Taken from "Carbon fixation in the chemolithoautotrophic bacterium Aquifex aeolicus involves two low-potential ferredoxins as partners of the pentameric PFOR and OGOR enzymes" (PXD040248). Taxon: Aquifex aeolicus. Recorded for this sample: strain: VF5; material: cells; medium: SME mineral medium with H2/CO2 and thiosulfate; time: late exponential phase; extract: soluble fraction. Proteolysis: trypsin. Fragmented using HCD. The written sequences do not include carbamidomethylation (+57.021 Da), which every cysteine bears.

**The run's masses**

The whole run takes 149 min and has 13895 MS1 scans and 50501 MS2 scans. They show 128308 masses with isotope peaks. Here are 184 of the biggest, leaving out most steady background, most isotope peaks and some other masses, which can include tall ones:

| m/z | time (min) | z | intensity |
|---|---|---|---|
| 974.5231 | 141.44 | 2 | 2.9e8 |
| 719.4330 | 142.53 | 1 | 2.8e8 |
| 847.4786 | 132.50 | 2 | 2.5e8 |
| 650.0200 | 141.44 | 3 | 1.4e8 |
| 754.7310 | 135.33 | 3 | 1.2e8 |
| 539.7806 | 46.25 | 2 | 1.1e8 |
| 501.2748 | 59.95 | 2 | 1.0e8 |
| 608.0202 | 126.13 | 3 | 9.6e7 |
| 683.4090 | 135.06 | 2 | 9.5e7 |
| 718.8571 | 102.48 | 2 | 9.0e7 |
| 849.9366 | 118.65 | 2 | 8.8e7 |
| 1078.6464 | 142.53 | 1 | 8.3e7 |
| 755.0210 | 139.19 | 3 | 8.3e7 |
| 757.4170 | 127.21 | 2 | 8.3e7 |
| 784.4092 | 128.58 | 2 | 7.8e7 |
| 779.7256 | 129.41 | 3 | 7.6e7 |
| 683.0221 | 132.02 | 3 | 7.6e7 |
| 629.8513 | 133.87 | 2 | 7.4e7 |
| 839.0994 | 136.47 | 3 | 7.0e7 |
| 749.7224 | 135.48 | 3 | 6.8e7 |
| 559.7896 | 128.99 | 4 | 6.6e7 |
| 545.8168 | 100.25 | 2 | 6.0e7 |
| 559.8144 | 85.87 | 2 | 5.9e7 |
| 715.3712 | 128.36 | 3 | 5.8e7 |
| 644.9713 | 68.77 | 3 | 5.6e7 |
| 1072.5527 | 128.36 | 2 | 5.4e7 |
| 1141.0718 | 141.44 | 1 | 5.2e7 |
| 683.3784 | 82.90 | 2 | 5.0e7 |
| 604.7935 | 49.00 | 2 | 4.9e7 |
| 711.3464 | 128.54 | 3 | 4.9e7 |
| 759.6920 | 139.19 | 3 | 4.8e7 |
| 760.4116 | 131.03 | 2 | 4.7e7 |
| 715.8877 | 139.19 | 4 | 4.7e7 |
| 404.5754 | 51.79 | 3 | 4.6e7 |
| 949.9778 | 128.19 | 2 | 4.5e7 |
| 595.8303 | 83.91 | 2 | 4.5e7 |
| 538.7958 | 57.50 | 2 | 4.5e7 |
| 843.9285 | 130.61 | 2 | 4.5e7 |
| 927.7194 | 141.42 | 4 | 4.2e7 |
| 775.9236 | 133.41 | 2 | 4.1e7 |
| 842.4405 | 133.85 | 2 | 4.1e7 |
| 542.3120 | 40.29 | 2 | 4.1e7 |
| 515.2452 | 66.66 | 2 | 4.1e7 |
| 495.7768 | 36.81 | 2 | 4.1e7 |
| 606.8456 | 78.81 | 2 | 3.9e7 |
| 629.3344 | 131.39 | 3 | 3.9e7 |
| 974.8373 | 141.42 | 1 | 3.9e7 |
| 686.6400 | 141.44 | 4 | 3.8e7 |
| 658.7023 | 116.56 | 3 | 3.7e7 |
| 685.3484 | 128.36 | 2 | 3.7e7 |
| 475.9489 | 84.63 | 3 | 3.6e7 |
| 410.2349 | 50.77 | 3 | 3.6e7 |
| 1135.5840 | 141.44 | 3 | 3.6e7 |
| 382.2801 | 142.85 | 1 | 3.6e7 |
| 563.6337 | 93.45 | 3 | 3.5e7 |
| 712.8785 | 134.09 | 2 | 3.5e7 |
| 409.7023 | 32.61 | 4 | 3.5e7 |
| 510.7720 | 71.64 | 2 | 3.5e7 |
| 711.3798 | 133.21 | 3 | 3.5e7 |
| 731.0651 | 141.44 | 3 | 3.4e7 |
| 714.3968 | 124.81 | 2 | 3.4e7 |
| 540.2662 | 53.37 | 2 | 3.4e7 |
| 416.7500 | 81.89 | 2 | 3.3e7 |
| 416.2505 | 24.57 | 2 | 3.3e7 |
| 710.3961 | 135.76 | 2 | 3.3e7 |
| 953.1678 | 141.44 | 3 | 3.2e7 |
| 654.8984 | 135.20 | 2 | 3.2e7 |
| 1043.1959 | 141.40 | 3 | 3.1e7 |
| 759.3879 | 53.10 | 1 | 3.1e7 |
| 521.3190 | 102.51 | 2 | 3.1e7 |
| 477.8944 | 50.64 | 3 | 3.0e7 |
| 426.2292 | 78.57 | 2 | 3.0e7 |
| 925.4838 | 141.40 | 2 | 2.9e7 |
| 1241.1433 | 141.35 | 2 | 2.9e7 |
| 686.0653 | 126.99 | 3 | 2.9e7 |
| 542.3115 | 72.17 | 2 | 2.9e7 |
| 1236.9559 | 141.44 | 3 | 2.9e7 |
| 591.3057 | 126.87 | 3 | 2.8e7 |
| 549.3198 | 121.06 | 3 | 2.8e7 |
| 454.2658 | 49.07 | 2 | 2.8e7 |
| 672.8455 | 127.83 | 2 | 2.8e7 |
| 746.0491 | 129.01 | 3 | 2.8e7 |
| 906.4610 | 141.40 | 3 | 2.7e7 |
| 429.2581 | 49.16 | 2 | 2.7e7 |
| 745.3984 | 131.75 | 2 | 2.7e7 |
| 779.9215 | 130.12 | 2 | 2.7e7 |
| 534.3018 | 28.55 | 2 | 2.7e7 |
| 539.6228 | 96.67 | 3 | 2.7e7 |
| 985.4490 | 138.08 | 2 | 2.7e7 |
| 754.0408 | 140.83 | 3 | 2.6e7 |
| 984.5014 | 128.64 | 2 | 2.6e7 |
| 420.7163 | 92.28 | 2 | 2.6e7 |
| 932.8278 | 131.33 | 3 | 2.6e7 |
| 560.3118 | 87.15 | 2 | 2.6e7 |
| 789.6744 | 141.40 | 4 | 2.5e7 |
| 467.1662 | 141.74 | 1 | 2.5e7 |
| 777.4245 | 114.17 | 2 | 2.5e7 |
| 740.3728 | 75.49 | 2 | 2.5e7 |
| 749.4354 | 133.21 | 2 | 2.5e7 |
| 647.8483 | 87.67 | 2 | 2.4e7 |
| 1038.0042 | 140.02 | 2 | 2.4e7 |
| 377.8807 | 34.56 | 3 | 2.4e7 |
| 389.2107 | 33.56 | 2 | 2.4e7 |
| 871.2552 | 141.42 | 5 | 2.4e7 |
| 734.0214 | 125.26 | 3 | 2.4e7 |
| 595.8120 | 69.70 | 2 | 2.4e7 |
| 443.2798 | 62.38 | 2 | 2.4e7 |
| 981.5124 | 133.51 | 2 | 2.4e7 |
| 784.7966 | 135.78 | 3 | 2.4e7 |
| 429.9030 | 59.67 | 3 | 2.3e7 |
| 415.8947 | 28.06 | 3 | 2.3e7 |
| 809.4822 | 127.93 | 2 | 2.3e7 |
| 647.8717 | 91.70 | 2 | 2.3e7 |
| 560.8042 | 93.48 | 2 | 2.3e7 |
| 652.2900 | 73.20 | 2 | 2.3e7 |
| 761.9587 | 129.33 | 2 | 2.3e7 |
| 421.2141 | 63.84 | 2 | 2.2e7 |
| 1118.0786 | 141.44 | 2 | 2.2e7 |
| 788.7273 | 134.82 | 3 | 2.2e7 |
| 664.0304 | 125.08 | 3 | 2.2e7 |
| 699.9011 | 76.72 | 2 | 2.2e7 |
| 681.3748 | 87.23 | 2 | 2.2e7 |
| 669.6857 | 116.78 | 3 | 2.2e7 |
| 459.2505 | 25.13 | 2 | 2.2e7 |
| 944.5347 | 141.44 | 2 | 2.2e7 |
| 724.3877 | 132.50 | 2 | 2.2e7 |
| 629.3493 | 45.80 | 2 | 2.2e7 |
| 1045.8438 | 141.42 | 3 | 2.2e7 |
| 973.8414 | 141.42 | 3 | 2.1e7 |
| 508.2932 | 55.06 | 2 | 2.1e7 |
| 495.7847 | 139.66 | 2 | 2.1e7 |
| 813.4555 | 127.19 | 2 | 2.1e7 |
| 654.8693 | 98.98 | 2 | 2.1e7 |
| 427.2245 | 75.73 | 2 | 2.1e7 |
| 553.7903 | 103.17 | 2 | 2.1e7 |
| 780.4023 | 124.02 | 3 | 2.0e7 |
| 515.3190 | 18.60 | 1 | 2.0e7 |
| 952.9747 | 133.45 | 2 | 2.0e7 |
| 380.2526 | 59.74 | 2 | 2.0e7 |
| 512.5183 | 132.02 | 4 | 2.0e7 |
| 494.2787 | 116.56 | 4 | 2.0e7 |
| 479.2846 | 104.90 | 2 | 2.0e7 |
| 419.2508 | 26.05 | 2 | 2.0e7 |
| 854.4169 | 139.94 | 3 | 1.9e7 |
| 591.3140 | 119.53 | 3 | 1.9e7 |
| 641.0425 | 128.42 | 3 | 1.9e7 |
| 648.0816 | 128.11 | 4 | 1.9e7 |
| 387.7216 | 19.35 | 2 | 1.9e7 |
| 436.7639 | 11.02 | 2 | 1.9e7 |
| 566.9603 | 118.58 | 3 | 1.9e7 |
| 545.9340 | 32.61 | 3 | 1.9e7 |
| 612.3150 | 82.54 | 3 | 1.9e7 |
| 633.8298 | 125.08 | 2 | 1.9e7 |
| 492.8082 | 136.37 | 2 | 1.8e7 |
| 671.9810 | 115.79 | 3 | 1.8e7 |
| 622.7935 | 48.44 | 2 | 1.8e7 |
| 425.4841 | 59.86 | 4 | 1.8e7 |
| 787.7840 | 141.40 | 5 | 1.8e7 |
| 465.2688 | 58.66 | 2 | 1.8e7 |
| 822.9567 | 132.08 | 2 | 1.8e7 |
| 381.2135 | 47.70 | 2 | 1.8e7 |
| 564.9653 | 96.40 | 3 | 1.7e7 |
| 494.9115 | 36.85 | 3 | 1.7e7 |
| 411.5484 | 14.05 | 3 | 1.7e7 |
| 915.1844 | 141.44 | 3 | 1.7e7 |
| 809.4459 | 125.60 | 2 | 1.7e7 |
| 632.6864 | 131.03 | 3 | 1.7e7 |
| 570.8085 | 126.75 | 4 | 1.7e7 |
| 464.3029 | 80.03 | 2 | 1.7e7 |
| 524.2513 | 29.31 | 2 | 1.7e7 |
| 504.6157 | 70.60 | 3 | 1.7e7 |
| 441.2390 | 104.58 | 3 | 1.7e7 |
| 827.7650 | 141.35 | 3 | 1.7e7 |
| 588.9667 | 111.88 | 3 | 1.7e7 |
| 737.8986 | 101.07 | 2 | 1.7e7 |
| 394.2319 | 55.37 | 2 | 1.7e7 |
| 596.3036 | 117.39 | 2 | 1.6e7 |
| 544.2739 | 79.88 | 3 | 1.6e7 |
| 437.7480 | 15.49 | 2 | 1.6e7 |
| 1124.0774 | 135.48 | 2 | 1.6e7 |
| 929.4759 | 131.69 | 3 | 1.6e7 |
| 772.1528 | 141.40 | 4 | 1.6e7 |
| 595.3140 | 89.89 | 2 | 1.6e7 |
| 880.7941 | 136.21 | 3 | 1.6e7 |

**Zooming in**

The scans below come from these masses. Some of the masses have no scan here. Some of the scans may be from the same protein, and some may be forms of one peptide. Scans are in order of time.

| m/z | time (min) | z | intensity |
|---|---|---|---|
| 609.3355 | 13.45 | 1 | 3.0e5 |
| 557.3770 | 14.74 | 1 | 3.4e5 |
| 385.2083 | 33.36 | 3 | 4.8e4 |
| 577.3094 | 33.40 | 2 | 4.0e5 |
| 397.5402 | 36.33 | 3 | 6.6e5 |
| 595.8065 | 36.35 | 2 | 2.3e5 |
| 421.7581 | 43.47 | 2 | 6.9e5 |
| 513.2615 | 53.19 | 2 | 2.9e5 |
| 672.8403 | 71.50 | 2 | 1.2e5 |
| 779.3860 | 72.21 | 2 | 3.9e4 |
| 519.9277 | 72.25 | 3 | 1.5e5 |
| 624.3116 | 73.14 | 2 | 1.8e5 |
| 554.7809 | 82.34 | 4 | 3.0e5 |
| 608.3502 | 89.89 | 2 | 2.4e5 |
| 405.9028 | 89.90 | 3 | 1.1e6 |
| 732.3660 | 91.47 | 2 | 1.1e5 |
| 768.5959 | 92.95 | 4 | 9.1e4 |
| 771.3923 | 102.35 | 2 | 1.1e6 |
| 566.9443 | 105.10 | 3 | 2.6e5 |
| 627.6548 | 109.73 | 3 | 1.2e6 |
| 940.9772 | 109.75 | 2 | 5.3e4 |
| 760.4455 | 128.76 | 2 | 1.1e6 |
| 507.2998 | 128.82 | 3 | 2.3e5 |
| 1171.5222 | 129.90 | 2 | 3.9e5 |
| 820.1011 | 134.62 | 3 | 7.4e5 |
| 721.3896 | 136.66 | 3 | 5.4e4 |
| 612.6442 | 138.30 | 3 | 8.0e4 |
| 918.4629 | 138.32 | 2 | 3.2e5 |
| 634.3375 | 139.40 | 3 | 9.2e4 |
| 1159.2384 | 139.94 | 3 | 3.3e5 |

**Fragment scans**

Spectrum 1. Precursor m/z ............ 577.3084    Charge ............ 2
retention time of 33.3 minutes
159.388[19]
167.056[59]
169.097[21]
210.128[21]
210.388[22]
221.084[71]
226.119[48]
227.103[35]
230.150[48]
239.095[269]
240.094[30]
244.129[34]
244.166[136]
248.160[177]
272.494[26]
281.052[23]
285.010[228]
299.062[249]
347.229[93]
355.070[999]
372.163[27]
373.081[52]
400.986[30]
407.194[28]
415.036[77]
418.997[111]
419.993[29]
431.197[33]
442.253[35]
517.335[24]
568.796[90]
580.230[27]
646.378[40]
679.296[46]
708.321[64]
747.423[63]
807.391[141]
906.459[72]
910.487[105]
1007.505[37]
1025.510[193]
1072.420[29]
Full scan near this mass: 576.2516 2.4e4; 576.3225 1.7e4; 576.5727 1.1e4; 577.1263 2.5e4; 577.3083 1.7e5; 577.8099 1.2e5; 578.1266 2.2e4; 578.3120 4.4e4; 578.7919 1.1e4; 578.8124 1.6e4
Best hit: KDYTEAVVTK, secure, 99%
Peak annotations: 226.119 b2-H2O | 227.103 b2-NH3 | 230.150 y2-H2O | 244.129 b2 | 248.160 y2 | 347.229 y3 | 407.194 b3 | 517.335 y5 | 568.796 parent-NH3^2 | 646.378 y6 | 708.321 b6 | 747.423 y7 | 807.391 b7 | 906.459 b8 | 910.487 y8 | 1007.505 b9 | 1025.510 y9

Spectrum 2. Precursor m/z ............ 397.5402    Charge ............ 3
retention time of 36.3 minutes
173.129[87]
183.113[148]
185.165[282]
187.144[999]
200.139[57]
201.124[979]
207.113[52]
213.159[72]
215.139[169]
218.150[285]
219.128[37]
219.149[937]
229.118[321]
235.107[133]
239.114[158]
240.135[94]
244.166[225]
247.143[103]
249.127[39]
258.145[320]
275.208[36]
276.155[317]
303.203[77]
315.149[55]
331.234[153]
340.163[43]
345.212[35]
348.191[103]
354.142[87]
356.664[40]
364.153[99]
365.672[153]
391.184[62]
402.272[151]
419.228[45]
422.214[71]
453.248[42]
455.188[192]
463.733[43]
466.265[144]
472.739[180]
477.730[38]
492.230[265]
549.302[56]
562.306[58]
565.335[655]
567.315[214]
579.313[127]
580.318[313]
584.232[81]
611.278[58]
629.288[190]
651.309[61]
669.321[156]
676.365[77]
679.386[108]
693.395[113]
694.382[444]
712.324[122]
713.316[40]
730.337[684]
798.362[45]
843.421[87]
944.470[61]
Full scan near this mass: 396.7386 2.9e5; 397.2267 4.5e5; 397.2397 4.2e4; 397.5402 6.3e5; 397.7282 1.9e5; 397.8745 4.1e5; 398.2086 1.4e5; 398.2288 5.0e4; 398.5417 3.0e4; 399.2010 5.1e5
Best hit: FVTITHTDEK, secure, 99%
Peak annotations: 219.149 a2 | 247.143 b2 | 258.145 y2-H2O | 276.155 y2 | 315.149 y5^2 | 340.163 int. THT | 348.191 b3 | 354.142 int. HTD | 356.664 y6-H2O^2 | 365.672 y6^2 | 391.184 y3 | 422.214 y7^2 | 453.248 int. TITH | 455.188 int. THTD | 463.733 y8-H2O^2 | 472.739 y8^2 | 492.230 y4 | 611.278 y5-H2O | 629.288 y5 | 712.324 y6-H2O | 713.316 y6-NH3 | 730.337 y6 | 843.421 y7 | 944.470 y8

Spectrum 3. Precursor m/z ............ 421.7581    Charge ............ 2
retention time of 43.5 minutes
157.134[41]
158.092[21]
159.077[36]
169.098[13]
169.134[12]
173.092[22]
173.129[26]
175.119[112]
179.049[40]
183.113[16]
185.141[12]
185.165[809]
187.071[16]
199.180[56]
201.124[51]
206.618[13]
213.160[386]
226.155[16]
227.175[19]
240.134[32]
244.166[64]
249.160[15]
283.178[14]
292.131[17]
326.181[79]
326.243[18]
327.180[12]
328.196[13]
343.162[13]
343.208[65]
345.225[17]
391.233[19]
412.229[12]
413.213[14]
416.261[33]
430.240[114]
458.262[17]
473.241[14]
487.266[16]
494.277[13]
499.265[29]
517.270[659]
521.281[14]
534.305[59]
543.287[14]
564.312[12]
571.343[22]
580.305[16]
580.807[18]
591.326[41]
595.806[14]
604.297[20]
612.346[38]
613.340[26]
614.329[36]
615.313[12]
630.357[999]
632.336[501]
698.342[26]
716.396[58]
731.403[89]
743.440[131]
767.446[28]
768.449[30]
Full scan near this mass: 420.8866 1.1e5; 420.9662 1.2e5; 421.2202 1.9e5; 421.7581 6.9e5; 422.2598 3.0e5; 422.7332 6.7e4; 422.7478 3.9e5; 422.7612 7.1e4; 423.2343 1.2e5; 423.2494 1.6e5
Best hit: VLISSPAR, secure, 99%
Peak annotations: 158.092 y1-NH3 | 169.098 int. PA | 173.129 int. IS-CO | 175.119 y1 | 183.113 int. IS-H2O | 185.165 a2 | 199.180 int. LI-CO | 201.124 int. IS | 206.618 y4-H2O^2 | 213.160 b2 | 227.175 int. LI | 326.181 y3-NH3 | 326.243 b3 | 343.162 int. SSPA | 343.208 y3 | 412.229 y4-H2O | 413.213 y4-NH3 | 430.240 y4 | 499.265 y5-H2O | 517.270 y5 | 612.346 y6-H2O | 630.357 y6 | 743.440 y7

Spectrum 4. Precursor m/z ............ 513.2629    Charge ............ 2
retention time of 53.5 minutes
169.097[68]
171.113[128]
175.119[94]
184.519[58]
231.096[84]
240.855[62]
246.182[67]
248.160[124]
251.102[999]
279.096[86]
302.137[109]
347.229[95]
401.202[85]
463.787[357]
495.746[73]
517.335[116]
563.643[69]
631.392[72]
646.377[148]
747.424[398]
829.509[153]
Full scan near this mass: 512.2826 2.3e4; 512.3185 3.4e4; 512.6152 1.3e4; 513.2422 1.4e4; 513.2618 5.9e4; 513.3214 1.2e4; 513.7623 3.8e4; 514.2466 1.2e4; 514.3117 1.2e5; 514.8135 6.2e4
Relative to scan 1, the neutral mass is about 128.09 Da lighter. Shared peaks include that scan's y2, y3, y5, y6 and y7. Shifted by that mass: scan 1's b3 to 279.096 (b2 here).
Best hit: DYTEAVVTK, secure, 99%
Peak annotations: 171.113 int. AV | 231.096 int. TE | 248.160 y2 | 251.102 a2 | 279.096 b2 | 302.137 int. TEA | 347.229 y3 | 401.202 int. TEAV | 517.335 y5 | 646.377 y6 | 747.424 y7

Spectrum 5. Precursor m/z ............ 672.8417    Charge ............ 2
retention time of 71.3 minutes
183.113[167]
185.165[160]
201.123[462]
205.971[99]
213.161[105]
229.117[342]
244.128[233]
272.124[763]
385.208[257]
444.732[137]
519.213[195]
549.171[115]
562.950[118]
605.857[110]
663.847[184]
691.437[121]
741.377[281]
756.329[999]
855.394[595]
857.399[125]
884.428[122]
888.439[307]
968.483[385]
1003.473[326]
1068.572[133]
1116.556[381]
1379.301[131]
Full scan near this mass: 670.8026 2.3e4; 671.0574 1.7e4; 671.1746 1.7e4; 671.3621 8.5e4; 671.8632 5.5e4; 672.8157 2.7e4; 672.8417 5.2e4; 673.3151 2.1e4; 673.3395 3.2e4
Best hit: EVLDFSESYKK, uncertain, 60%
Peak annotations: 201.123 a2 | 229.117 b2 | 444.732 y7^2 | 741.377 y6 | 888.439 y7 | 1003.473 y8 | 1116.556 y9

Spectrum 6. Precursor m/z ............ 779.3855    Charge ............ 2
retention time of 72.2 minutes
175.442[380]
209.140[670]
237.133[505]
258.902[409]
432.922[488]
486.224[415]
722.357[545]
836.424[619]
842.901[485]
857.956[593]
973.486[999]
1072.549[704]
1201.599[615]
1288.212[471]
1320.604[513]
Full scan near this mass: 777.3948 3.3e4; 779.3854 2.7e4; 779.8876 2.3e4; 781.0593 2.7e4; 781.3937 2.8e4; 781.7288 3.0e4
Best hit: DLQEVHVNYSPTR, probable, 90%
Peak annotations: 209.140 int. VH-CO | 237.133 int. VH | 486.224 b4 | 722.357 b6 | 836.424 y7 | 973.486 y8 | 1072.549 y9 | 1201.599 y10

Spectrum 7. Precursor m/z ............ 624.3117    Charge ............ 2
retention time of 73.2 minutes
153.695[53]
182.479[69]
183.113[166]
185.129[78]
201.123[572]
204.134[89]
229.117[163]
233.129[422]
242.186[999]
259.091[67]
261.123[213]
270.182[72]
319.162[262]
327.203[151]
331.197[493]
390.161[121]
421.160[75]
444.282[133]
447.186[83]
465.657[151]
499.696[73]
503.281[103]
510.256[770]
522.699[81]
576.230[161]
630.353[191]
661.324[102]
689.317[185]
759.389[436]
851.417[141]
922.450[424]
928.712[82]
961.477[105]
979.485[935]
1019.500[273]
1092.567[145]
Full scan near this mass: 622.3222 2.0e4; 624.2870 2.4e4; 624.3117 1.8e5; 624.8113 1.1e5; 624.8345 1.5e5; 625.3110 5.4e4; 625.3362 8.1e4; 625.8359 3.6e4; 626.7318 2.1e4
Best hit: EVPYEGEIPSK, secure, 99%
Peak annotations: 201.123 a2 | 229.117 b2 | 331.197 y3 | 444.282 y4 | 447.186 int. PYEG | 510.256 y9^2 | 576.230 int. PYEGE | 630.353 y6 | 689.317 int. PYEGEI | 759.389 y7 | 922.450 y8 | 1019.500 y9

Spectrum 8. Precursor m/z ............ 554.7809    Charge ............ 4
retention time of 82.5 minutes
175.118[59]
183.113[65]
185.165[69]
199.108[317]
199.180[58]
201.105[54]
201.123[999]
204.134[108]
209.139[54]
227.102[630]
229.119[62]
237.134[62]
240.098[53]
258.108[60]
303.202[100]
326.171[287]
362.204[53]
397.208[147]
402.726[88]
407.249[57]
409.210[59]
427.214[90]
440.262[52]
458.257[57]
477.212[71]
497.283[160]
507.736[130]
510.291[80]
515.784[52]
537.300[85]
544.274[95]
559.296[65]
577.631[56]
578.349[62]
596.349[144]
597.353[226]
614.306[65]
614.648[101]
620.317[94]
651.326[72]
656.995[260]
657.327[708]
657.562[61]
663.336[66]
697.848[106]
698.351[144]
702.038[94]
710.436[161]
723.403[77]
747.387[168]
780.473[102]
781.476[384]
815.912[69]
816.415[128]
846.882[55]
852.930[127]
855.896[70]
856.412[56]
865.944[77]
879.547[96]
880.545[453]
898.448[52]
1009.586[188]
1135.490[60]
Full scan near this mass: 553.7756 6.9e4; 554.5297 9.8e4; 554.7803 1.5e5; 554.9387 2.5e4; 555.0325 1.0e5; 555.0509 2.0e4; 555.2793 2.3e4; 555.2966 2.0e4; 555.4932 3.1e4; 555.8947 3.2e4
Best hit: DLQEVHVNYSPTRDEATLK at M+1, probable, 85%
Peak annotations: 201.123 a2 | 229.119 b2 | 515.784 y9^2 | 544.274 y14^3 | 559.296 y10^2 | 620.317 y16^3 | 697.848 y12^2 | 698.351 y12^2 M+1 | 747.387 y13^2 | 815.912 y14^2 | 816.415 y14^2 M+1

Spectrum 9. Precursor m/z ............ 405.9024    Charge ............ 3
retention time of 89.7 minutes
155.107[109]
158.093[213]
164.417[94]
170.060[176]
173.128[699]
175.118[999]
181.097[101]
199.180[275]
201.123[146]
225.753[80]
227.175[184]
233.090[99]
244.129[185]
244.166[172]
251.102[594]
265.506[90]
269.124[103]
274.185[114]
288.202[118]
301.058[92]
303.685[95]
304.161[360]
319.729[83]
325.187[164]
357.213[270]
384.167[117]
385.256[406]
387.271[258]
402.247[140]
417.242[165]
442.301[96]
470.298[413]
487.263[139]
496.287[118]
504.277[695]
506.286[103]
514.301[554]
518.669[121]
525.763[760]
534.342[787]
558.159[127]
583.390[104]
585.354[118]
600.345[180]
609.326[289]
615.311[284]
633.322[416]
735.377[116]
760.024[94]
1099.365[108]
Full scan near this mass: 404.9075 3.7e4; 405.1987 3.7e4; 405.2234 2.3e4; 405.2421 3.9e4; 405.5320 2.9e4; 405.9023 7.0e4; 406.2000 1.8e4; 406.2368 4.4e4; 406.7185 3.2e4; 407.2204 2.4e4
Best hit: KDILLESLER, secure, 99%
Peak annotations: 158.093 y1-NH3 | 175.118 y1 | 244.129 b2 | 304.161 y2 | 357.213 b3 | 417.242 y3 | 442.301 a4 | 470.298 b4 | 504.277 y4 | 615.311 y5-H2O | 633.322 y5

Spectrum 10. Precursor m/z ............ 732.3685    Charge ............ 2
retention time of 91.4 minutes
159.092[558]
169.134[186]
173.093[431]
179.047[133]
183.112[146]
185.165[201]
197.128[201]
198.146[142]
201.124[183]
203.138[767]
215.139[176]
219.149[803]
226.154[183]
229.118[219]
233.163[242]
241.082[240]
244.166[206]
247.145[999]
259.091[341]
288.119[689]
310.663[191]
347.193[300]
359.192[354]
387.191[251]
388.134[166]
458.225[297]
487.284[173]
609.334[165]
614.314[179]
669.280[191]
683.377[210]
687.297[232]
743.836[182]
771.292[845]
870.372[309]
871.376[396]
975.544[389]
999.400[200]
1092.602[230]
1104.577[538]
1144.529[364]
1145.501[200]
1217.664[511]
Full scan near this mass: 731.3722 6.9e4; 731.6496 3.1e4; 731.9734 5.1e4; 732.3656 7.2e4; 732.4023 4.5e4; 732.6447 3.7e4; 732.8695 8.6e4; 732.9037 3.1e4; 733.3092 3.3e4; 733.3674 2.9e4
Best hit: no confident match

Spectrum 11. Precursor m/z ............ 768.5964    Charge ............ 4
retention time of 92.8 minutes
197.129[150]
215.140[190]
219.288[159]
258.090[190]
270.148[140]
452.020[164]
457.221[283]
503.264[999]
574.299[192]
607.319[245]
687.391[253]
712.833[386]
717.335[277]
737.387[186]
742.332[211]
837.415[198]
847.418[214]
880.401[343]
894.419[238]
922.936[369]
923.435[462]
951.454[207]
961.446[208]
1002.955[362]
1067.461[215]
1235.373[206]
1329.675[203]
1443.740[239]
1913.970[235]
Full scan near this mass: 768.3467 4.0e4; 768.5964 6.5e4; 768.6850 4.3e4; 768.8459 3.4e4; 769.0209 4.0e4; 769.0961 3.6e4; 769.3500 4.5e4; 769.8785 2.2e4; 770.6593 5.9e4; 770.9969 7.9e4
Best hit: KAPCPYYGECGGCQIQHLNYEEQLR at M+1, probable, 90%
Peak annotations: 457.221 b4 | 717.335 b6 | 837.415 y6 | 880.401 b7 | 894.419 y14^2 | 922.936 y15^2 | 923.435 y15^2 M+1 | 951.454 y7 | 1002.955 y16^2 | 1067.461 y17^2 | 1329.675 y10

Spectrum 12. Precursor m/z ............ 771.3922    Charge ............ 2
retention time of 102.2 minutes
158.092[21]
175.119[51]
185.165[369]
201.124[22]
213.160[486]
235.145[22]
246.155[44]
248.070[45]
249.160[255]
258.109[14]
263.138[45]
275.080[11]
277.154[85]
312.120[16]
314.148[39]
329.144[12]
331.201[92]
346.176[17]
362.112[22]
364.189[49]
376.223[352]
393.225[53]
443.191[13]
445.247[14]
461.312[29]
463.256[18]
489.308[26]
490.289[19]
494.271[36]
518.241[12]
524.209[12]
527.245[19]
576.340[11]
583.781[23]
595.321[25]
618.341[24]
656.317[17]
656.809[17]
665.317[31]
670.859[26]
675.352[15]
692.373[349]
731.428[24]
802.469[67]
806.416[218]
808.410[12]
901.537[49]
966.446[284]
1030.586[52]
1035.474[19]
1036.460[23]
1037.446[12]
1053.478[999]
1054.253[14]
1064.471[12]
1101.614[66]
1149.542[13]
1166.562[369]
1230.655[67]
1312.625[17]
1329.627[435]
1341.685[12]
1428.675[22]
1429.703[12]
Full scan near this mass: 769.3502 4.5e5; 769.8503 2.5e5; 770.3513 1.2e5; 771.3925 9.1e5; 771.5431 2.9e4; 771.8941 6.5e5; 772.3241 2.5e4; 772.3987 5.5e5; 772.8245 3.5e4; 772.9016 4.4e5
Best hit: IVYISCNPTTFAR, secure, 99%
Peak annotations: 158.092 y1-NH3 | 175.119 y1 | 185.165 a2 | 201.124 int. IS | 213.160 b2 | 235.145 int. VY-CO | 246.155 y2 | 248.070 int. SC | 249.160 int. YI-CO | 263.138 int. VY | 275.080 int. CN | 277.154 int. YI | 346.176 int. YIS-H2O | 362.112 int. SCN | 364.189 int. YIS | 376.223 b3 | 393.225 y3 | 461.312 a4 | 463.256 int. VYIS | 489.308 b4 | 494.271 y4 | 518.241 y9-H2O^2 | 527.245 y9^2 | 576.340 b5 | 583.781 y10^2 | 595.321 y5 | 656.317 y11-H2O^2 | 656.809 y11-NH3^2 | 665.317 y11^2 | 675.352 y6-NH3 | 692.373 y6 | 806.416 y7 | 966.446 y8 | 1035.474 y9-H2O | 1036.460 y9-NH3 | 1053.478 y9 | 1166.562 y10 | 1329.627 y11

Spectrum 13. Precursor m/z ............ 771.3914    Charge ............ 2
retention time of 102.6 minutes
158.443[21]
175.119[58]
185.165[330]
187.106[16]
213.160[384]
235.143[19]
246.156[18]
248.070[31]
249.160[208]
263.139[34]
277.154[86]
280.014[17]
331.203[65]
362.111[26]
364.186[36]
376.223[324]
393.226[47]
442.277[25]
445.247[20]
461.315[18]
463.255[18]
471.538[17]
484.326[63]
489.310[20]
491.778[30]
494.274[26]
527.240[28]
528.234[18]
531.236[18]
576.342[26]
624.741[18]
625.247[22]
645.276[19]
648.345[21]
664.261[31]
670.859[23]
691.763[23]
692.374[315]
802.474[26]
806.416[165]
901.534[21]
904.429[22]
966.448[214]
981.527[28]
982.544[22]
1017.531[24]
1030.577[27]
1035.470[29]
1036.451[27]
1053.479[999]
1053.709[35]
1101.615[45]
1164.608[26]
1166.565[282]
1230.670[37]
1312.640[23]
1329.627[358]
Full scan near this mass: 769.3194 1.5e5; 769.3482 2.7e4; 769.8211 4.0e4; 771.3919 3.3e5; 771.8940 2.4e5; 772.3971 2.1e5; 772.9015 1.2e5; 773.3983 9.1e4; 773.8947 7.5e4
Same precursor as scan 12 and at about the same time. Shared peaks include that scan's y4, y6, y7, y8, y9, y9^2, y10 and y11.
Best hit: IVYISCNPTTFAR, secure, 99%
Peak annotations: 175.119 y1 | 185.165 a2 | 213.160 b2 | 235.143 int. VY-CO | 246.156 y2 | 248.070 int. SC | 249.160 int. YI-CO | 263.139 int. VY | 277.154 int. YI | 362.111 int. SCN | 364.186 int. YIS | 376.223 b3 | 393.226 y3 | 461.315 a4 | 463.255 int. VYIS | 489.310 b4 | 494.274 y4 | 527.240 y9^2 | 576.342 b5 | 692.374 y6 | 806.416 y7 | 966.448 y8 | 1035.470 y9-H2O | 1036.451 y9-NH3 | 1053.479 y9 | 1166.565 y10 | 1329.627 y11

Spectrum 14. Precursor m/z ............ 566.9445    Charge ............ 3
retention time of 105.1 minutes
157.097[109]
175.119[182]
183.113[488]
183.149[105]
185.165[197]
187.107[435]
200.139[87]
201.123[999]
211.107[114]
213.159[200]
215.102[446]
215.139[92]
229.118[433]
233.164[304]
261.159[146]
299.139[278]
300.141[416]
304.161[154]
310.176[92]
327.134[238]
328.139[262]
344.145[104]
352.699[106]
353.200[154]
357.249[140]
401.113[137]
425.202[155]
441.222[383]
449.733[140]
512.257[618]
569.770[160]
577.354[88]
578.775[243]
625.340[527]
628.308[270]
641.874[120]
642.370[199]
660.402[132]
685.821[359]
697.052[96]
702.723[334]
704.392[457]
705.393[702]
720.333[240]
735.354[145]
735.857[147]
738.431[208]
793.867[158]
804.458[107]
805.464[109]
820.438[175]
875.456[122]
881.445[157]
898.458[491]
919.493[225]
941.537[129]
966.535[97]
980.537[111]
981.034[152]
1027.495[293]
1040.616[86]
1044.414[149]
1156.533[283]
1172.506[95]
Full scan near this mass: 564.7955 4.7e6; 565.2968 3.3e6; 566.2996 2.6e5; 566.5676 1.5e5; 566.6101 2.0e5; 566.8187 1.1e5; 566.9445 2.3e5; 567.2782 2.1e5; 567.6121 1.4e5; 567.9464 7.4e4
Best hit: EVVDVEECLLAHER at M+1, secure, 99%
Peak annotations: 175.119 y1 | 187.107 int. VD-CO | 201.123 a2 | 211.107 b2-H2O | 215.102 int. VD | 229.118 b2 | 304.161 y2 | 310.176 b3-H2O | 344.145 int. DVE | 425.202 b4-H2O | 441.222 y3 | 449.733 y7^2 | 512.257 y4 | 569.770 y9-H2O^2 | 578.775 y9^2 | 625.340 y5 | 628.308 y10^2 | 685.821 y11^2 | 735.354 y12^2 | 735.857 y12^2 M+1 | 738.431 y6 | 898.458 y7 | 1027.495 y8 | 1156.533 y9

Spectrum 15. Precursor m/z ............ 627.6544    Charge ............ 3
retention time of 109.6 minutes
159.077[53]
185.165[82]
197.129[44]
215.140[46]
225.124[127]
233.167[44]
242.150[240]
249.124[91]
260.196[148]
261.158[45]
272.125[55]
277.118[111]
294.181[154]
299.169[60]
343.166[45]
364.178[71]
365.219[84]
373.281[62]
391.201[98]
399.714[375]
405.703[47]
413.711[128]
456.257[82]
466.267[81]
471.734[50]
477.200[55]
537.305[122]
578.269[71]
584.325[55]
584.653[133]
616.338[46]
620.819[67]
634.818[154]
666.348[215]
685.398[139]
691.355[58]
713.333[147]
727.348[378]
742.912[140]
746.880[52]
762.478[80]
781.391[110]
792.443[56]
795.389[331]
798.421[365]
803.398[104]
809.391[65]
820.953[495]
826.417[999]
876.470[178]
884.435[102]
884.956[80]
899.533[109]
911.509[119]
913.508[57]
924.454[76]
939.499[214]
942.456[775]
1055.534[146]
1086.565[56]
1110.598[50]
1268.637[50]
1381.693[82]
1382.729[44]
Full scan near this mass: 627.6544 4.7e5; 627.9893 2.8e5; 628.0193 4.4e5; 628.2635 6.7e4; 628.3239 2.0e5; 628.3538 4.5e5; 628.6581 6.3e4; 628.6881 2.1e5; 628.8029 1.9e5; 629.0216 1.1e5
Best hit: INNRDNVIFEEATAFK, secure, 99%
Peak annotations: 225.124 y4-NH3^2 | 249.124 int. FE-CO | 261.158 int. IF | 277.118 int. FE | 294.181 y2 | 364.178 b6^2 | 365.219 y3 | 413.711 b7^2 | 466.267 y4 | 471.734 y8^2 | 477.200 int. FEEA | 537.305 y5 | 666.348 y6 | 727.348 b6 | 795.389 y7 | 798.421 a7 | 809.391 b7-NH3 | 826.417 b7 | 884.435 y15^2 | 911.509 a8 | 924.454 y8-H2O | 939.499 b8 | 942.456 y8 | 1055.534 y9 | 1086.565 b9 | 1268.637 y11
Probable co-eluting peptide: LQGVDINDKHFEIIIK, charge 3, m/z 628.02; its peaks: 242.150 b2 | 260.196 y2 | 299.169 b3 | 373.281 y3 | 762.478 y6 | 899.533 y7

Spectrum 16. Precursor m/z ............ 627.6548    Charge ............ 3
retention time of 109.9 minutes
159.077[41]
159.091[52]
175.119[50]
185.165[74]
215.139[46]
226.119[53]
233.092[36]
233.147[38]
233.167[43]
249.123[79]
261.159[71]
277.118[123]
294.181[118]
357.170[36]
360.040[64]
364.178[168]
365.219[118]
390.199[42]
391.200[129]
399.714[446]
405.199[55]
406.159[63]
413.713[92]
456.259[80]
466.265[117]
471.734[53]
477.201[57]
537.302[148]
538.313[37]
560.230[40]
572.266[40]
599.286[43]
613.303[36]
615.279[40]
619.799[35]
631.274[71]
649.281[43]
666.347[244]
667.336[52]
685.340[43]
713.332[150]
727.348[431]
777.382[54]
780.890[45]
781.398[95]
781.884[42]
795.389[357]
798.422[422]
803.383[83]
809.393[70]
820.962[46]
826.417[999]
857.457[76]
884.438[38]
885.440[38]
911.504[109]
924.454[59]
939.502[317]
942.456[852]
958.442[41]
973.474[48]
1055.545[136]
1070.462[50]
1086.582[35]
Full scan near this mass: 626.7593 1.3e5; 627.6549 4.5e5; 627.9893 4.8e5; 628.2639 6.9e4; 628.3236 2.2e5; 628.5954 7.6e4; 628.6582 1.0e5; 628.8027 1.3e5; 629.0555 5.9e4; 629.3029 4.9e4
The same precursor as scan 15 and at about the same time. Shared peaks include that scan's y4, y5, y6, y7, y8, y8^2, y9 and y15^2.
Best hit: INNRDNVIFEEATAFK, secure, 99%
Peak annotations: 233.167 int. IF-CO | 249.123 int. FE-CO | 261.159 int. IF | 277.118 int. FE | 294.181 y2 | 364.178 b6^2 | 365.219 y3 | 390.199 int. IFE | 391.200 int. ATAF | 405.199 b7-NH3^2 | 406.159 int. FEE | 413.713 b7^2 | 466.265 y4 | 471.734 y8^2 | 477.201 int. FEEA | 537.302 y5 | 613.303 b5 | 666.347 y6 | 727.348 b6 | 777.382 y7-H2O | 795.389 y7 | 798.422 a7 | 809.393 b7-NH3 | 826.417 b7 | 884.438 y15^2 | 911.504 a8 | 924.454 y8-H2O | 939.502 b8 | 942.456 y8 | 1055.545 y9 | 1086.582 b9

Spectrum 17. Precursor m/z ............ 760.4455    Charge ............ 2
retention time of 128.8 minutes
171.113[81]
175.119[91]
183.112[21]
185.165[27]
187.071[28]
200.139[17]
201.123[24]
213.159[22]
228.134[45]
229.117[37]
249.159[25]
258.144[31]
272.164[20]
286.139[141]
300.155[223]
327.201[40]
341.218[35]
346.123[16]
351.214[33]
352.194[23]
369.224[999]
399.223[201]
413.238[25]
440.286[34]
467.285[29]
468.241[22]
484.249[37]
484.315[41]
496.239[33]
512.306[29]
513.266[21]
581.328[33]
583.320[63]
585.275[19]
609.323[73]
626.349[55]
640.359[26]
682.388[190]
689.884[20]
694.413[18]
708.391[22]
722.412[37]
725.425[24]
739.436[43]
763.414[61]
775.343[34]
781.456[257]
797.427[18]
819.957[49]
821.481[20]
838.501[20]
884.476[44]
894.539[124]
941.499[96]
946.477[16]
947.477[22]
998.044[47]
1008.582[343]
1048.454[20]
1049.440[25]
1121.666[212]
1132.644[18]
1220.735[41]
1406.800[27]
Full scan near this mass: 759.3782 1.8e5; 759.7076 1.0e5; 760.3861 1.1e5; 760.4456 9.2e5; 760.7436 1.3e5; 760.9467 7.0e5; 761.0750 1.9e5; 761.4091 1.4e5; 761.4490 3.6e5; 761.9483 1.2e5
Best hit: IGEVINLVVVDPPR, secure, 99%
Peak annotations: 171.113 b2 | 175.119 y1 | 185.165 int. VI-CO | 187.071 int. GE | 200.139 int. IN-CO | 201.123 int. EV-CO | 213.159 int. VI | 228.134 int. IN | 229.117 int. EV | 286.139 int. GEV | 300.155 b3 | 327.201 int. VIN | 341.218 int. INL | 351.214 y3-H2O | 352.194 y3-NH3 | 369.224 y3 | 399.223 b4 | 413.238 int. VVVD | 440.286 int. VINL | 484.249 y4 | 484.315 a5 | 512.306 b5 | 583.320 y5 | 609.323 b6-NH3 | 626.349 b6 | 682.388 y6 | 722.412 b7-NH3 | 739.436 b7 | 781.456 y7 | 821.481 b8-NH3 | 838.501 b8 | 894.539 y8 | 1008.582 y9 | 1121.666 y10 | 1220.735 y11 | 1406.800 y13

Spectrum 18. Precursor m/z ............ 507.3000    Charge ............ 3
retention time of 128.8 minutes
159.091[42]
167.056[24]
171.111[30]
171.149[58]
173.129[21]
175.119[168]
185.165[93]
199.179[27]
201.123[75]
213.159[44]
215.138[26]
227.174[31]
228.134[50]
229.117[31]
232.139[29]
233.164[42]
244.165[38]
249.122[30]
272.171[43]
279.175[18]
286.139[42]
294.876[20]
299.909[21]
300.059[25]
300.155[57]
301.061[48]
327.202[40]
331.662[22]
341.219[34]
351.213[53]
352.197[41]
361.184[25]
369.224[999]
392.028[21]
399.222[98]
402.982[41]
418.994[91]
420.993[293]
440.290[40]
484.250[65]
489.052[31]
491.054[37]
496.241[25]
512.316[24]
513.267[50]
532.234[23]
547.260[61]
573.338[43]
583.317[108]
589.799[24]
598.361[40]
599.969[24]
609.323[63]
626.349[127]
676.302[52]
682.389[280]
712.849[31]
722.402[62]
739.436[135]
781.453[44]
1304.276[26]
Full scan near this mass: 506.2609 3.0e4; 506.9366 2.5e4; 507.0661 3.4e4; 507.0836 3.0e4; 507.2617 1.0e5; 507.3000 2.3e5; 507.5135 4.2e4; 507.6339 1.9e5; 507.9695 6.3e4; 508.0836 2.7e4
The same neutral mass as scan 17, in a different charge state and at about the same time. The peaks in common include that scan's b6, b7, y1, y3, y4, y5, y6 and y7.
Best hit: IGEVINLVVVDPPR, secure, 99%
Peak annotations: 171.111 b2 | 175.119 y1 | 185.165 int. VI-CO | 201.123 int. EV-CO | 213.159 int. VI | 228.134 int. IN | 229.117 int. EV | 272.171 y2 | 286.139 int. GEV | 300.155 b3 | 327.202 int. VIN | 341.219 int. INL | 351.213 y3-H2O | 352.197 y3-NH3 | 369.224 y3 | 399.222 b4 | 484.250 y4 | 583.317 y5 | 609.323 b6-NH3 | 626.349 b6 | 682.389 y6 | 722.402 b7-NH3 | 739.436 b7 | 781.453 y7

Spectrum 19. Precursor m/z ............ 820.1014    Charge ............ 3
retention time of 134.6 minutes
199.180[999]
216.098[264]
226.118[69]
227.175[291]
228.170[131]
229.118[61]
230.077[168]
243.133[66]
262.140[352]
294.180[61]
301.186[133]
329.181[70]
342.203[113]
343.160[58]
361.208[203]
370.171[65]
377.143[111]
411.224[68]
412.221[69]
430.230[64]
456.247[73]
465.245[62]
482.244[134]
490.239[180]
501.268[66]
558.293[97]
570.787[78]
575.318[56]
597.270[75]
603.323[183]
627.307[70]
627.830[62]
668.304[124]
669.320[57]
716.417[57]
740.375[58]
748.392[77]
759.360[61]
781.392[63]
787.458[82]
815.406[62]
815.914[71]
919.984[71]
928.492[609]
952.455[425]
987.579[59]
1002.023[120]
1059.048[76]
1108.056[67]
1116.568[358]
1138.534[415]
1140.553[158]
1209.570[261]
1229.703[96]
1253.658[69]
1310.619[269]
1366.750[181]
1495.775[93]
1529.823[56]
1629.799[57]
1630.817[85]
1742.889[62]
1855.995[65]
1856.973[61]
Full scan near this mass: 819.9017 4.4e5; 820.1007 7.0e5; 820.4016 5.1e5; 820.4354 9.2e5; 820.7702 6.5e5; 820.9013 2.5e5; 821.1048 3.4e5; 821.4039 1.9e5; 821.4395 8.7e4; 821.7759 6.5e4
Best hit: LIDNFPQTYHIESIALLEVKD, secure, 99%
Peak annotations: 199.180 a2 | 226.118 int. PQ | 227.175 b2 | 228.170 int. VK | 229.118 int. ID | 230.077 int. DN | 243.133 int. IE | 262.140 y2 | 342.203 b3 | 343.160 int. IDN | 361.208 y3 | 456.247 b4 | 575.318 a5 | 603.323 b5 | 716.417 y6 | 740.375 int. PQTYHI | 787.458 y7 | 919.984 b16-NH3^2 | 928.492 b16^2 | 987.579 y9 | 1002.023 y17^2 | 1059.048 y18^2 | 1108.056 y19-NH3^2 | 1116.568 y19^2 | 1229.703 y11 | 1366.750 y12 | 1529.823 y13 | 1742.889 b15 | 1855.995 b16

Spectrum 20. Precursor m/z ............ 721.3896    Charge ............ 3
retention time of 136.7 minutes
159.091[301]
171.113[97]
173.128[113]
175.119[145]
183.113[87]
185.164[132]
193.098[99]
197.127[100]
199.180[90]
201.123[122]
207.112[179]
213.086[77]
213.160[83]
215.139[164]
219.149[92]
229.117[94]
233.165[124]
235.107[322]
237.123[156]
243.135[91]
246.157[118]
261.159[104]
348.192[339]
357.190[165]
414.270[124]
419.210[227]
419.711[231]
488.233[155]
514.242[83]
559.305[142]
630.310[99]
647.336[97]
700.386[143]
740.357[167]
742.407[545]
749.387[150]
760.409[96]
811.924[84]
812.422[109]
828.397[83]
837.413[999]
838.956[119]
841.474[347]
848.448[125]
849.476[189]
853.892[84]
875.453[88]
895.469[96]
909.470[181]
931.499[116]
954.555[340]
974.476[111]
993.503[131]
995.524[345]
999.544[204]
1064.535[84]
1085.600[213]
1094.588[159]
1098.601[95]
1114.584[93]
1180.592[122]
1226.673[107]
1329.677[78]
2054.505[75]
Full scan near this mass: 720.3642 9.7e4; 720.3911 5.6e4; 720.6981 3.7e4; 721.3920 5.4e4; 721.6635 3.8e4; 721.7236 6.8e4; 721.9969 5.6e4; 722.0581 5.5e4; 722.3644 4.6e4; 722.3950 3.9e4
Best hit: LDGDLKPLFVAGVPPDFFSK, probable, 90%
Peak annotations: 201.123 a2 | 229.117 b2 | 419.210 y7^2 | 419.711 y7^2 M+1 | 514.242 b5 | 647.336 y12-NH3^2 | 740.357 y6 | 837.413 y7 | 993.503 y9 | 999.544 b9 | 1064.535 y10 | 1098.601 b10 | 1226.673 b12

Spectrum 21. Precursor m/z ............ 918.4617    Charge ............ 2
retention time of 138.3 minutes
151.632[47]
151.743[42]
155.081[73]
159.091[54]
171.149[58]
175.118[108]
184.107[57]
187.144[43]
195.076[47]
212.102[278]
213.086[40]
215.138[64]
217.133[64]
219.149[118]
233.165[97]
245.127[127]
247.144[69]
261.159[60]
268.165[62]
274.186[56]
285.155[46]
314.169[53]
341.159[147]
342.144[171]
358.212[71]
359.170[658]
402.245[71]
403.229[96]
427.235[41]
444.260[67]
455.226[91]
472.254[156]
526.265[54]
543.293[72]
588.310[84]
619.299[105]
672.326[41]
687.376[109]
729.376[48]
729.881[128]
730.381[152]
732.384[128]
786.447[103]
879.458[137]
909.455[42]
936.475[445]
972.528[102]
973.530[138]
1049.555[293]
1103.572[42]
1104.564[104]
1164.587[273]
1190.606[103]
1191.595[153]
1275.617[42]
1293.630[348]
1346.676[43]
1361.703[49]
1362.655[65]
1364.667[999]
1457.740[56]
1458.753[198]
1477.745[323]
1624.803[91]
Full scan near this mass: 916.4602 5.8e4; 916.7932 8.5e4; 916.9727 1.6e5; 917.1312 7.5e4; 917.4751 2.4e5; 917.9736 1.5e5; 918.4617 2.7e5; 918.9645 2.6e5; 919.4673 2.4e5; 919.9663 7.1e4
Best hit: NPFIAEDLGFITDEVR, secure, 99%
Peak annotations: 175.118 y1 | 184.107 a2 | 187.144 int. IT-CO | 195.076 b2-NH3 | 212.102 b2 | 215.138 int. IT | 217.133 int. PF-CO | 233.165 int. FI-CO | 245.127 int. PF | 261.159 int. FI | 274.186 y2 | 314.169 int. IAE | 341.159 b3-H2O | 342.144 b3-NH3 | 358.212 int. PFI | 359.170 b3 | 403.229 y3 | 444.260 a4 | 455.226 b4-NH3 | 472.254 b4 | 526.265 b5-NH3 | 543.293 b5 | 619.299 y5 | 672.326 b6 | 732.384 y6 | 879.458 y7 | 909.455 parent-H2O^2 | 936.475 y8 | 1049.555 y9 | 1164.587 y10 | 1275.617 y11-H2O | 1293.630 y11 | 1364.667 y12 | 1477.745 y13 | 1624.803 y14
Probable co-eluting peptide: VFEPGLSMWVVADNIR, charge 2, m/z 916.97; its peaks: 247.144 b2 | 402.245 y3 | 588.310 y5 | 687.376 y6 | 786.447 y7 | 972.528 y8

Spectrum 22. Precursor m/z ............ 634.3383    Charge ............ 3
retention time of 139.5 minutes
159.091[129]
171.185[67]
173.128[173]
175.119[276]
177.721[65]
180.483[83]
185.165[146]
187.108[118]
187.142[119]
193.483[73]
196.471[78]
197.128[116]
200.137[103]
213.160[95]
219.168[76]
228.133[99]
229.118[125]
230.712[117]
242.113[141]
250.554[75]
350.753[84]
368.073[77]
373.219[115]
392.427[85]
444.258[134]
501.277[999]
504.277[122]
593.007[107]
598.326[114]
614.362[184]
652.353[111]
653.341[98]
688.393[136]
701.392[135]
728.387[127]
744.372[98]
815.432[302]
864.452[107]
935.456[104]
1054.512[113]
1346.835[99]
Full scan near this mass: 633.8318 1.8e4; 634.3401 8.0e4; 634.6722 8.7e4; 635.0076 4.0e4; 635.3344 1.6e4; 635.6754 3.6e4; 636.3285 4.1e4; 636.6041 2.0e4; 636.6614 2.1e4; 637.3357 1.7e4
Best hit: GTTVSELVDALNSIGATPR, probable, 90%
Peak annotations: 175.119 y1 | 185.165 int. LV-CO | 187.108 int. VS | 200.137 int. LN-CO | 213.160 int. LV | 228.133 int. LN | 242.113 b3-H2O | 373.219 y3 | 444.258 y4 | 501.277 y5 | 598.326 y12-H2O^2 | 614.362 y6 | 701.392 y7 | 728.387 y14^2 | 815.432 y8

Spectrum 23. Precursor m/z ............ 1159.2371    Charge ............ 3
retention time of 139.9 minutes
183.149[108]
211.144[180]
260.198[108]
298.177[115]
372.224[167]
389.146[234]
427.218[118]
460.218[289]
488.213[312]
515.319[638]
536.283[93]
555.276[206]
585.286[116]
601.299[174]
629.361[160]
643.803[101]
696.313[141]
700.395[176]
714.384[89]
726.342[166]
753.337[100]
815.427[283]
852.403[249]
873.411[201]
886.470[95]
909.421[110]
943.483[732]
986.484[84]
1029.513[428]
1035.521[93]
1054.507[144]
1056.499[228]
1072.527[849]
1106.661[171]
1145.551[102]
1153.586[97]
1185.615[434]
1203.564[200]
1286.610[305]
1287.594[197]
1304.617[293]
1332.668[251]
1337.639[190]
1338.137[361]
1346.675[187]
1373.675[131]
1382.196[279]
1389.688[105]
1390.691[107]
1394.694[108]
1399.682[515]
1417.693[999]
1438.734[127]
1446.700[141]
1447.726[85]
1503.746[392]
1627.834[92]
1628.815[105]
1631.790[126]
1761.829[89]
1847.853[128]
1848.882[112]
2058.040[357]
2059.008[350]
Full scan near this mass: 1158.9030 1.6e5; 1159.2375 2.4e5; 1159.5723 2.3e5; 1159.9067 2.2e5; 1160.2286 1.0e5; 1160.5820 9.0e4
Best hit: GLDLHCGVGFFTIPLSEQGNFIEGADANPSAIK at M+1, secure, 99%
Peak annotations: 183.149 int. IP-CO | 211.144 int. IP | 260.198 y2 | 298.177 int. PLS | 427.218 int. PLSE | 515.319 y5 | 536.283 b5 | 555.276 int. PLSEQ | 629.361 y6 | 643.803 b12-H2O^2 | 696.313 b6 | 700.395 y7 | 753.337 b7 | 815.427 y8 | 852.403 b8 | 886.470 y9 | 909.421 b9 | 943.483 y10 | 986.484 b18^2 | 1029.513 y20^2 | 1054.507 y11-H2O | 1056.499 b10 | 1072.527 y11 | 1145.551 b21^2 | 1185.615 y12 | 1203.564 b11 | 1286.610 b12-H2O | 1304.617 b12 | 1332.668 y13 | 1399.682 b13-H2O | 1417.693 b13 | 1503.746 y15 | 1627.834 b15 | 1631.790 y16 | 2058.040 y20

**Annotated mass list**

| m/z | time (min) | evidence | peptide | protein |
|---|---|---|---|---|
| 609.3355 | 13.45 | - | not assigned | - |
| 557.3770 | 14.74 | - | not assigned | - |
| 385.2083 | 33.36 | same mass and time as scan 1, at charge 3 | KDYTEAVVTK | aq_257 |
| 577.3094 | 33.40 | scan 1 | KDYTEAVVTK | aq_257 |
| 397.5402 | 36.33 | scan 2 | FVTITHTDEK | aq_257 |
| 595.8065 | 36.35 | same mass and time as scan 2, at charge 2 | FVTITHTDEK | aq_257 |
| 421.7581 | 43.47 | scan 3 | VLISSPAR | aq_257 |
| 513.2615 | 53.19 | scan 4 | DYTEAVVTK | aq_257 |
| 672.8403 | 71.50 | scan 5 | EVLDFSESYKK (uncertain) | aq_257, if the peptide is right |
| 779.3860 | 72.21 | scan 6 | DLQEVHVNYSPTR | aq_257 |
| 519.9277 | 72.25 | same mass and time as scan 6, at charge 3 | DLQEVHVNYSPTR | aq_257 |
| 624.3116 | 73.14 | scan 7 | EVPYEGEIPSK | aq_257 |
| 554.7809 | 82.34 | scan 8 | DLQEVHVNYSPTRDEATLK at M+1 | aq_257 |
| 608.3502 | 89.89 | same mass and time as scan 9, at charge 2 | KDILLESLER | aq_257 |
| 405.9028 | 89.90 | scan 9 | KDILLESLER | aq_257 |
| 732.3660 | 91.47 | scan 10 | not assigned | - |
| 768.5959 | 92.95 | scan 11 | KAPCPYYGECGGCQIQHLNYEEQLR at M+1 | aq_257 |
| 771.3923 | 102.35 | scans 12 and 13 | IVYISCNPTTFAR | aq_257 |
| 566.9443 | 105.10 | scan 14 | EVVDVEECLLAHER at M+1 | aq_257 |
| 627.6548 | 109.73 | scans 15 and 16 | INNRDNVIFEEATAFK | aq_257 |
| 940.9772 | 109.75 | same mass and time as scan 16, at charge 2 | INNRDNVIFEEATAFK | aq_257 |
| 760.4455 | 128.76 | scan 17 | IGEVINLVVVDPPR | aq_257 |
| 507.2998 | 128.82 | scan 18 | IGEVINLVVVDPPR | aq_257 |
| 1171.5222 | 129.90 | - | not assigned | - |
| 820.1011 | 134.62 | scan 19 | LIDNFPQTYHIESIALLEVKD | aq_257 |
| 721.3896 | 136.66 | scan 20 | LDGDLKPLFVAGVPPDFFSK | malQ |
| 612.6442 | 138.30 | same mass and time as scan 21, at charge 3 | NPFIAEDLGFITDEVR | malQ |
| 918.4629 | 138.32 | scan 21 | NPFIAEDLGFITDEVR | malQ |
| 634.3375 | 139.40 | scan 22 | GTTVSELVDALNSIGATPR | flgI |
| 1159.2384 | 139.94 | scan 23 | GLDLHCGVGFFTIPLSEQGNFIEGADANPSAIK at M+1 | aq_257 |

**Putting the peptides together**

- Scans 1, 2, 3, 4, 6, 7, 8, 9, 11, 12, 13, 14, 15, 16, 17, 18, 19 and 23: 15 peptides of Uncharacterized RNA methyltransferase aq_257 (aq_257, O66617). These scans cover residues 48-65, 67-91, 94-103, 109-119, 146-159, 176-204, 283-315, 323-338, 344-357, 376-388 and 405-425 of its 425 residues. Scan 5 may belong here too.
- Scans 20 and 21: 2 peptides of 4-alpha-glucanotransferase (malQ, O66937). These scans cover residues 227-246 and 328-343 of its 485 residues.